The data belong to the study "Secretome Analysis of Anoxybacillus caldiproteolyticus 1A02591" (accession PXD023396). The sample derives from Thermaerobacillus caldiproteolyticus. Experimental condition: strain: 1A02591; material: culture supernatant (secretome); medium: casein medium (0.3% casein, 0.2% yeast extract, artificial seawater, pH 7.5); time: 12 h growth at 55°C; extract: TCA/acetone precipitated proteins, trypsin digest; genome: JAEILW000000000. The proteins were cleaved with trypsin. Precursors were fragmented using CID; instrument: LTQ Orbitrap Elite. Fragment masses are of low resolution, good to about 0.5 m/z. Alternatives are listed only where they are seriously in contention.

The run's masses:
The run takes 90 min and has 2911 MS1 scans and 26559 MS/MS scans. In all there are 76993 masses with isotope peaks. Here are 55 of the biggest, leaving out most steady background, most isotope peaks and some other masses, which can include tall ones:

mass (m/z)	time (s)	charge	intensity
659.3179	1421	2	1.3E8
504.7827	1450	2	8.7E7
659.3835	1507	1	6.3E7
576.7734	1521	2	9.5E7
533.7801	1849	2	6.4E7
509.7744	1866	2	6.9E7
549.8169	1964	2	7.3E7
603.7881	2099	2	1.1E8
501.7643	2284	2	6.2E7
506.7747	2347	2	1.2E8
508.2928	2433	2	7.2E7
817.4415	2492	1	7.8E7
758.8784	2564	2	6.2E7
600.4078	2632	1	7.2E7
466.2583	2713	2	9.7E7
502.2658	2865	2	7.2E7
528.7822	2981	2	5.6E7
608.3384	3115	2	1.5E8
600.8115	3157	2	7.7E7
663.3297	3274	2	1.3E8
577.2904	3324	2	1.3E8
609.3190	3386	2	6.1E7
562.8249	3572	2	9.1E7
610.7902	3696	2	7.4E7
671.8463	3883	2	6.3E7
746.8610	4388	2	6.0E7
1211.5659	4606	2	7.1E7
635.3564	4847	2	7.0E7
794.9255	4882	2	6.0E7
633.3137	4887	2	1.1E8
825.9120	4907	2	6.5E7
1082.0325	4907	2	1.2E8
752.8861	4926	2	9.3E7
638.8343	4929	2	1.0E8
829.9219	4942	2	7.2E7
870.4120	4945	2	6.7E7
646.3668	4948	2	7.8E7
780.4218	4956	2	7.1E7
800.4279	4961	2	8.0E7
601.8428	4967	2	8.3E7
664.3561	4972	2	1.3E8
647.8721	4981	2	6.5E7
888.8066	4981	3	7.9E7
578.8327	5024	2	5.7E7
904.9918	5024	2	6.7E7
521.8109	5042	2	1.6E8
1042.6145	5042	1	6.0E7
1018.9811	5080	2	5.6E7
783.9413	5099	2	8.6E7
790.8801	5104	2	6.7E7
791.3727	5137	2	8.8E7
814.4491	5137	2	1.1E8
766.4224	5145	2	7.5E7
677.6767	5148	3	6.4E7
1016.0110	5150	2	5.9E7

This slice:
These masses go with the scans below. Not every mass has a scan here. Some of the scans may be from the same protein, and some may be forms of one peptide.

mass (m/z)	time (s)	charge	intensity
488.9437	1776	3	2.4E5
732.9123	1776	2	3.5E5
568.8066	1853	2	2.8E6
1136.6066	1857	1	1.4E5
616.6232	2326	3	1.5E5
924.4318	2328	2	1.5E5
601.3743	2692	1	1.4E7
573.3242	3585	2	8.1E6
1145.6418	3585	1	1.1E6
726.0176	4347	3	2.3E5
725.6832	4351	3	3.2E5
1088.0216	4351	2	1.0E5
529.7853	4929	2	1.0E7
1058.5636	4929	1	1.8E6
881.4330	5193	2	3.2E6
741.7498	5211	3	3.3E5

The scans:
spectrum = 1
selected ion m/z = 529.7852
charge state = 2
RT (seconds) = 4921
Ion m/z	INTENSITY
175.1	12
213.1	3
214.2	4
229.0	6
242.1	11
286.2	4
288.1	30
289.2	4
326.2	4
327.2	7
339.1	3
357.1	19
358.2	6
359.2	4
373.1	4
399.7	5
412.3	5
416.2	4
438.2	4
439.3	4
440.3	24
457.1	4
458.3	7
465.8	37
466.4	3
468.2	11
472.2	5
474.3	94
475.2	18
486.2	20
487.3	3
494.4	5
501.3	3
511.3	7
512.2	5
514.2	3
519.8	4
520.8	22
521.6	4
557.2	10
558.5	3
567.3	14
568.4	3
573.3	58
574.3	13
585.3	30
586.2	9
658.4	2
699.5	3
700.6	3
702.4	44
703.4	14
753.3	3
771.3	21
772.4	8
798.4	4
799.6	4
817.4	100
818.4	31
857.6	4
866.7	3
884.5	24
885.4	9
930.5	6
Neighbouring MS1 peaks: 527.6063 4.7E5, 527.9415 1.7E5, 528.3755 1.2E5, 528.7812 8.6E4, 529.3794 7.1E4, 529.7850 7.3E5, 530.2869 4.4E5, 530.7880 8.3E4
Matched peaks: 175.1: y1 +R | 288.1: y2 +I | 474.3: y3 +W | 573.3: y4 +V | 702.4: y5 +E | 817.4: y6 +D | 930.5: y7 +I | 465.8: y7 2+ | 494.4: y8 2+ +G | 242.1: b3 +AGI | 357.1: b4 +D | 486.2: b5 +E | 585.3: b6 +V | 771.3: b7 +W | 884.5: b8 +I | 339.1: b4-H2O | 468.2: b5-H2O | 567.3: b6-H2O | 753.3: b7-H2O | 214.2: a3 | 557.2: a6 | 520.8: parent-H2O 2+ | 358.2: b4 iso1 | 475.2: y3 iso1 | 487.3: b5 iso1 | 568.4: b6-H2O iso1 | 574.3: y4 iso1 | 586.2: b6 iso1 | 703.4: y5 iso1 | 772.4: b7 iso1 | 818.4: y6 iso1 | 885.4: b8 iso1
Top candidate: AGIDEVWIR 0.99

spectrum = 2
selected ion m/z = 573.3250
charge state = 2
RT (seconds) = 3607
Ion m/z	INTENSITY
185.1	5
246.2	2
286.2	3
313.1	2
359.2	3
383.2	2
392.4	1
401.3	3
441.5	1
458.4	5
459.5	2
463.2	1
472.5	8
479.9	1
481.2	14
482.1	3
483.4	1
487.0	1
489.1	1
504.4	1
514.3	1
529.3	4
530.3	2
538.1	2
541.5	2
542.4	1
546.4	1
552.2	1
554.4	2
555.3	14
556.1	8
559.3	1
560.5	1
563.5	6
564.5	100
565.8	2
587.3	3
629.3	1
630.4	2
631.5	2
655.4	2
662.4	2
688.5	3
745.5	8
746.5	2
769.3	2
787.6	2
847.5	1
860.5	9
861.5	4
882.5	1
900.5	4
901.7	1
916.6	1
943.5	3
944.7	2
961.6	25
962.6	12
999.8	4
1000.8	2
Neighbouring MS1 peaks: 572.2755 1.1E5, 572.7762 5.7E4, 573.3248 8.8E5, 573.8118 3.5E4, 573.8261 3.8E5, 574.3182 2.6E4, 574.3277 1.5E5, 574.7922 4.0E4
Matched peaks: 246.2: y2 +VK | 359.2: y3 +I | 458.4: y4 +V | 587.3: y5 +E | 745.5: y7 +GT | 860.5: y8 +D | 961.6: y9 +T | 481.2: y9 2+ | 185.1: b2 +AL | 286.2: b3 +T | 401.3: b4 +D | 900.5: b9 | 943.5: y9-H2O | 564.5: parent-H2O 2+ | 459.5: y4 iso1 | 746.5: y7 iso1 | 861.5: y8 iso1 | 901.7: b9 iso1 | 944.7: y9-H2O iso1 | 962.6: y9 iso1
Top candidate: ALTDGTEVIVK 0.99

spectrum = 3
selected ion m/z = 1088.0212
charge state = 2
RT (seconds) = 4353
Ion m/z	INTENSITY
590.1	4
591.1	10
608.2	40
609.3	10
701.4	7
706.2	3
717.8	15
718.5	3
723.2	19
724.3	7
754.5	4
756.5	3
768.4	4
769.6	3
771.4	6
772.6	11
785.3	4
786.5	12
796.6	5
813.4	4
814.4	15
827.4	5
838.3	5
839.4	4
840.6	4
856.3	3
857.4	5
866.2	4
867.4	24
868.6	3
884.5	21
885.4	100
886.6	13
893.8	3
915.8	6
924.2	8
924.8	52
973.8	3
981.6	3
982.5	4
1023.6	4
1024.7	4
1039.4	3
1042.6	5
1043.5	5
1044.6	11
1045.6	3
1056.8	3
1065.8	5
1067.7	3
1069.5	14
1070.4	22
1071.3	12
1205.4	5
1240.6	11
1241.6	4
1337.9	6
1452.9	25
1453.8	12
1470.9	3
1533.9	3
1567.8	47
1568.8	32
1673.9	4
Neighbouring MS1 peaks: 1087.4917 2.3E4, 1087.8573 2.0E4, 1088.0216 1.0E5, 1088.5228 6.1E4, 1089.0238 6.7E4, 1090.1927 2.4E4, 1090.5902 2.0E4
Matched peaks: 608.2: y5 | 723.2: y6 +D | 838.3: y7 +D | 717.8: y12 2+ | 924.8: y16 2+ | 840.6: b8 | 1337.9: b12 | 1452.9: b13 +D | 1567.8: b14 +D | 590.1: y5-H2O | 591.1: y5-NH3 | 706.2: y6-NH3 | 1205.4: y10-NH3 | 1453.8: b13 iso1 | 1568.8: b14 iso1
Top candidate: LVDVAQDVIVREDDC(+57.02)GTDR 0.90

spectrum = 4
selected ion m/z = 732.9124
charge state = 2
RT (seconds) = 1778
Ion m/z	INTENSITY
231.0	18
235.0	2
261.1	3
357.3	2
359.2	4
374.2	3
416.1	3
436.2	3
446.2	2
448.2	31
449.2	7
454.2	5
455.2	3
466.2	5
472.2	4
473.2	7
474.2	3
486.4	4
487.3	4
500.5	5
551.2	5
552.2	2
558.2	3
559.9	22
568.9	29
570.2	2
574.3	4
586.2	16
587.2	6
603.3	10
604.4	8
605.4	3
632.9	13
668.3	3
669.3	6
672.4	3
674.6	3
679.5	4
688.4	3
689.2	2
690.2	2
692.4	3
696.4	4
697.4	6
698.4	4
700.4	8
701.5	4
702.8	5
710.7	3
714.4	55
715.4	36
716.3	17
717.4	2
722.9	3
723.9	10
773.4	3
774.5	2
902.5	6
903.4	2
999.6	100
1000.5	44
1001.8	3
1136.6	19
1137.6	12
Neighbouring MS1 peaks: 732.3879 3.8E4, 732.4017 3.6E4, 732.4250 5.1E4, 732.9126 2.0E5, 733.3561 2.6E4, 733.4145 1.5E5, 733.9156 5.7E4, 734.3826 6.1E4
Matched peaks: 486.4: y4 | 672.4: y6 +GE | 773.4: y7 +T | 902.5: y8 +E | 999.6: y9 +P | 1136.6: y10 +H | 568.9: y10 2+ | 632.9: y11 2+ +K | 466.2: b4 | 692.4: b6 +PE | 559.9: y10-H2O 2+ | 448.2: b4-H2O | 723.9: parent-H2O 2+ | 774.5: y7 iso1 | 903.4: y8 iso1 | 1000.5: y9 iso1 | 1137.6: y10 iso1
Top candidate: TVKHPETGEVIVR 0.99

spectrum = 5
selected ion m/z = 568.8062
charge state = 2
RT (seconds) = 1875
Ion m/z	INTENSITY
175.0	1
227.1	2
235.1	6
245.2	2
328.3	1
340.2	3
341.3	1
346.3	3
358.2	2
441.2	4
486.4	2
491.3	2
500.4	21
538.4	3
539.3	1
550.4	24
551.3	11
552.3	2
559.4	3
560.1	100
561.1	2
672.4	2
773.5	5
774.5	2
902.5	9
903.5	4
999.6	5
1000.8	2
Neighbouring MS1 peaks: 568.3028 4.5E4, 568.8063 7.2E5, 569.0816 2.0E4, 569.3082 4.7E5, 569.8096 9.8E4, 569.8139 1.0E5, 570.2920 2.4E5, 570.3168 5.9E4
Relative to scan 4, this peptide measures about 328.21 Da lighter. Recurring here: scan 4's y4, y7, y8 and y9.
Matched peaks: 486.4: y4 | 773.5: y7 +TGE | 902.5: y8 +E | 999.6: y9 +P | 500.4: y9 2+ | 235.1: b2 +HP | 346.3: b3-H2O | 560.1: parent-H2O 2+ | 774.5: y7 iso1 | 903.5: y8 iso1 | 1000.8: y9 iso1
Top candidate: HPETGEVIVR 0.99

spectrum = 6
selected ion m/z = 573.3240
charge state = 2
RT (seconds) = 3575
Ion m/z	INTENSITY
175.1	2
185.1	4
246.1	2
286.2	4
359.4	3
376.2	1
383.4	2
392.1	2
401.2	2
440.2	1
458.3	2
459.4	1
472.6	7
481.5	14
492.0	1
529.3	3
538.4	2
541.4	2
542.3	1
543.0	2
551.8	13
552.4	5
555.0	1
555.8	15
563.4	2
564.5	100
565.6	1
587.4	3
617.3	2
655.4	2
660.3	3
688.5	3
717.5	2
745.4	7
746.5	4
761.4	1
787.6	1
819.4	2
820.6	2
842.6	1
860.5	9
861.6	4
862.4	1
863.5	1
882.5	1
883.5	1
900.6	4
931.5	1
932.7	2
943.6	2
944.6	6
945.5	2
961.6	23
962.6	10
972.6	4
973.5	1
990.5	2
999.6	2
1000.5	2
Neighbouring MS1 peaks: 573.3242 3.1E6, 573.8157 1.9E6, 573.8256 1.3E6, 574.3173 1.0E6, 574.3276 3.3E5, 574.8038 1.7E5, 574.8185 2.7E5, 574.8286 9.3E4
Same precursor as scan 2. The peaks in common include that scan's b4, b9, y3, y5, y7, y8, y9 and y9 2+.
Matched peaks: 359.4: y3 +IVK | 587.4: y5 +EV | 745.4: y7 +GT | 860.5: y8 +D | 961.6: y9 +T | 481.5: y9 2+ | 185.1: b2 +AL | 286.2: b3 +T | 401.2: b4 +D | 900.6: b9 | 999.6: b10 +V | 943.6: y9-H2O | 944.6: y9-NH3 | 383.4: b4-H2O | 660.3: a7 | 564.5: parent-H2O 2+ | 746.5: y7 iso1 | 861.6: y8 iso1 | 945.5: y9-NH3 iso1 | 962.6: y9 iso1 | 1000.5: b10 iso1
Top candidate: ALTDGTEVIVK 0.99

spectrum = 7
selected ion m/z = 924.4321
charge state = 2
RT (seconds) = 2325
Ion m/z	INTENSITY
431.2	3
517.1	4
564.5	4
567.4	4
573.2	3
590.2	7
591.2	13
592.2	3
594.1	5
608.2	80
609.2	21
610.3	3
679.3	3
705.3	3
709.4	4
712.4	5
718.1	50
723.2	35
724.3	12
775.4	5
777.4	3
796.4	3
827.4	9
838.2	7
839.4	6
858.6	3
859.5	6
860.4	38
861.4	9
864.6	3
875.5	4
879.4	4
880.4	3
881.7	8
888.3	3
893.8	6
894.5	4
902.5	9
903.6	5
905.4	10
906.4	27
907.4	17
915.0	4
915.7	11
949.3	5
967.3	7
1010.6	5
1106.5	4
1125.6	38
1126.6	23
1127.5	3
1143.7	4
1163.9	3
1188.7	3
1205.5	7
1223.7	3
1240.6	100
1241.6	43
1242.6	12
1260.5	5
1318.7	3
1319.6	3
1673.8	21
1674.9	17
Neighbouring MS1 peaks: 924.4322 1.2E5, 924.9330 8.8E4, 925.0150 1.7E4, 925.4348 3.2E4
Relative to scan 3, the neutral mass is about 327.18 Da lighter. Recurring here: scan 3's y5, y6, y7 and y12 2+. Moved by the same mass: that scan's b12 to 1010.6 (b9 here), b13 to 1125.6 (b10 here), b14 to 1240.6 (b11 here).
Matched peaks: 608.2: y5 | 723.2: y6 +D | 838.2: y7 +D | 967.3: y8 +E | 718.1: y12 2+ | 775.4: y13 2+ +D | 881.7: b8 | 1010.6: b9 +E | 1125.6: b10 +D | 1240.6: b11 +D | 1673.8: b15 | 431.2: y4-NH3 | 590.2: y5-H2O | 591.2: y5-NH3 | 705.3: y6-H2O | 949.3: y8-H2O | 1106.5: y9-NH3 | 1205.5: y10-NH3 | 1318.7: y11-NH3 | 864.6: b8-NH3 | 1223.7: b11-NH3 | 915.7: parent-H2O 2+ | 592.2: y5-NH3 iso1 | 724.3: y6 iso1 | 1126.6: b10 iso1 | 1241.6: b11 iso1 | 1319.6: y11-NH3 iso1 | 1674.9: b15 iso1
Top candidate: VAQDVIVREDDC(+57.02)GTDR 0.99

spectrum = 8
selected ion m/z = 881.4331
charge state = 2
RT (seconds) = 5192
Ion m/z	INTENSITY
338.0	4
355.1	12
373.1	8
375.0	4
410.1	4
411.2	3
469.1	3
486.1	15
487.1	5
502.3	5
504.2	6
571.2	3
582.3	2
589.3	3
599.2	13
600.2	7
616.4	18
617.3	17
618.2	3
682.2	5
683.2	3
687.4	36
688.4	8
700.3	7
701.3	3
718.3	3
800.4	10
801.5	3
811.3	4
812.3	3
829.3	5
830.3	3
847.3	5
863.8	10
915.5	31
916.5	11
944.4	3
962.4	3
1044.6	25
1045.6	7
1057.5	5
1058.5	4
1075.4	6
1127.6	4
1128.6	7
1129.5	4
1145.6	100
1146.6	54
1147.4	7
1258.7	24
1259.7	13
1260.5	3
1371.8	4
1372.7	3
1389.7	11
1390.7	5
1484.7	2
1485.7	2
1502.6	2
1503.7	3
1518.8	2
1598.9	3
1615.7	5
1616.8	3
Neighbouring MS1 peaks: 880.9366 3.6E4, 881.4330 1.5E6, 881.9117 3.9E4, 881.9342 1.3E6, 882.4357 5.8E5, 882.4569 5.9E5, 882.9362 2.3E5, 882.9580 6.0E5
Matched peaks: 502.3: y4 | 616.4: y5 +N | 687.4: y6 +A | 800.4: y7 +I | 915.5: y8 +D | 1044.6: y9 +E | 1145.6: y10 +T | 1258.7: y11 +I | 1389.7: y12 +M | 1518.8: y13 +E | 373.1: b3 +ENE | 504.2: b4 +M | 617.3: b5 +I | 718.3: b6 +T | 847.3: b7 +E | 962.4: b8 +D | 1075.4: b9 +I | 1260.5: b11 +AN | 1502.6: b13 +EI | 1615.7: b14 +I | 1127.6: y10-H2O | 1371.8: y12-H2O | 355.1: b3-H2O | 486.1: b4-H2O | 599.2: b5-H2O | 700.3: b6-H2O | 829.3: b7-H2O | 944.4: b8-H2O | 1057.5: b9-H2O | 1484.7: b13-H2O | 589.3: a5 | 618.2: b5 iso1 | 688.4: y6 iso1 | 801.5: y7 iso1 | 916.5: y8 iso1 | 1045.6: y9 iso1 | 1259.7: y11 iso1 | 1390.7: y12 iso1 | 1616.8: b14 iso1
Top candidate: ENEMITEDIANEIIK 0.99

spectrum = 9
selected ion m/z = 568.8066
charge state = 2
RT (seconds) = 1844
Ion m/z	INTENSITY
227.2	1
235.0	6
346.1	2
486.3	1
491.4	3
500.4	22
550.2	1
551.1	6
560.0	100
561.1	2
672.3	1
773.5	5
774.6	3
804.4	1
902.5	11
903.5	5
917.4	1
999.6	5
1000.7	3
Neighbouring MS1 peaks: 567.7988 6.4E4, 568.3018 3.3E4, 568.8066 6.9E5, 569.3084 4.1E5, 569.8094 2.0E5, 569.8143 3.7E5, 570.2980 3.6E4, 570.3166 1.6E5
Same precursor as scan 5. Shared peaks include scan 5's b2, y4, y7, y8, y9 and y9 2+.
Matched peaks: 486.3: y4 | 773.5: y7 +TGE | 902.5: y8 +E | 999.6: y9 +P | 500.4: y9 2+ | 235.0: b2 +HP | 491.4: y9-H2O 2+ | 346.1: b3-H2O | 560.0: parent-H2O 2+ | 774.6: y7 iso1 | 903.5: y8 iso1 | 1000.7: y9 iso1
Top candidate: HPETGEVIVR 0.99

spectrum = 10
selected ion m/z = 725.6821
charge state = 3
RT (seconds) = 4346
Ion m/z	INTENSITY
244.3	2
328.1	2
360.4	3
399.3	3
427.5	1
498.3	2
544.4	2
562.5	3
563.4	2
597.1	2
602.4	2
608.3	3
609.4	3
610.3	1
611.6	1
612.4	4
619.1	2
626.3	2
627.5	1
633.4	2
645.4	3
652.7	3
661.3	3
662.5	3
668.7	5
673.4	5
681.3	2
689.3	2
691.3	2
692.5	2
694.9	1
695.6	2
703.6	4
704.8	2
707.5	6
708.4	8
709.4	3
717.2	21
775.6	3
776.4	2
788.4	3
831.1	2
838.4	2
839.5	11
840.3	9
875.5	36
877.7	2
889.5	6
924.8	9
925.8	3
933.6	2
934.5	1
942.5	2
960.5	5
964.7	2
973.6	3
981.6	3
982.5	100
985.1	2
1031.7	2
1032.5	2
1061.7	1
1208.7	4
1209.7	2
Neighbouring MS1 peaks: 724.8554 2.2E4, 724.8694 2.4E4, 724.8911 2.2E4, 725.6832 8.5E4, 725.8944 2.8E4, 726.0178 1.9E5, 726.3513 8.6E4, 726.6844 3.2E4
Matched peaks: 562.5: y9 2+ | 839.5: y14 2+ | 924.8: y16 2+ +VA | 1031.7: y18 2+ +VD | 328.1: b3 +LVD | 626.3: b6 +VAQ | 1208.7: b11 | 399.3: a4 | 1209.7: b11 iso1
Top candidate: LVDVAQDVIVREDDC(+57.02)GTDR 0.99

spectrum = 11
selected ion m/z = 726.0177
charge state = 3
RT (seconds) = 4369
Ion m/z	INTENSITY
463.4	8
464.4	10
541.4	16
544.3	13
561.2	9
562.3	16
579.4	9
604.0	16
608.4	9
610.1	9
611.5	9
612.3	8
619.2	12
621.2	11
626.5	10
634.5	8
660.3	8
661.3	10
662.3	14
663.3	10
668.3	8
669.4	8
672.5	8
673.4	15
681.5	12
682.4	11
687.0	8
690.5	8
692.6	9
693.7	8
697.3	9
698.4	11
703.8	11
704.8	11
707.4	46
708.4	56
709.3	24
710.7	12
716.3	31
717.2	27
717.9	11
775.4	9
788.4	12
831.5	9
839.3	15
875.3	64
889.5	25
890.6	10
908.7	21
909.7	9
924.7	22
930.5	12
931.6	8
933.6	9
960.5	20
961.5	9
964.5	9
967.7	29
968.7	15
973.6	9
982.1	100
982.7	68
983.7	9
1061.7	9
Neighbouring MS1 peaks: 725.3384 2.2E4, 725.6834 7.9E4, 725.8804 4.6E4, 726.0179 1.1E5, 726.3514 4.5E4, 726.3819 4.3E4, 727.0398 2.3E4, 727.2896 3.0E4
Matched peaks: 562.3: y9 2+ | 668.3: y11 2+ +IV | 839.3: y14 2+ +QDV | 875.3: y15 2+ +A | 924.7: y16 2+ +V | 982.1: y17 2+ +D | 608.4: y5 or b6-H2O | 717.9: y12 2+ or b13-H2O 2+ | 775.4: y13 2+ or b14-H2O 2+
Top candidate: LVDVAQDVIVREDDC(+57.02)GTDR picked at isotope +1 0.99

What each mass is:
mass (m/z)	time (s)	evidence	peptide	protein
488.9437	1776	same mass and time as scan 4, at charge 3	TVKHPETGEVIVR	rpoC
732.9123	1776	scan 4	TVKHPETGEVIVR	rpoC
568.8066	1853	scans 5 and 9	HPETGEVIVR	rpoC
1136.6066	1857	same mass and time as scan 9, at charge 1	HPETGEVIVR	rpoC
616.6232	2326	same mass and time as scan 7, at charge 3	VAQDVIVREDDC(+57.02)GTDR	rpoC
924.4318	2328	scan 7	VAQDVIVREDDC(+57.02)GTDR	rpoC
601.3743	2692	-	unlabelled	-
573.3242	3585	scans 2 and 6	ALTDGTEVIVK	rpoC
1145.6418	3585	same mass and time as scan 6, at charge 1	ALTDGTEVIVK	rpoC
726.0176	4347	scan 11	LVDVAQDVIVREDDC(+57.02)GTDR picked at isotope +1	rpoC
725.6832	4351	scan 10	LVDVAQDVIVREDDC(+57.02)GTDR	rpoC
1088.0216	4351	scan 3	LVDVAQDVIVREDDC(+57.02)GTDR	rpoC
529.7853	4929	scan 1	AGIDEVWIR	rpoC
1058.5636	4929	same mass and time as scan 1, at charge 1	AGIDEVWIR	rpoC
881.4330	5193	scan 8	ENEMITEDIANEIIK	rpoC
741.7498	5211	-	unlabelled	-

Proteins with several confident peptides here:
- Scans 1, 2, 3, 4, 5, 6, 7, 8, 9, 10 and 11: 7 peptides of DNA-directed RNA polymerase subunit beta' (rpoC, A0A7V9Z9X7, Thermaerobacillus caldiproteolyticus). These scans cover residues 804-822, 828-838 and 851-887 of its 1200 residues.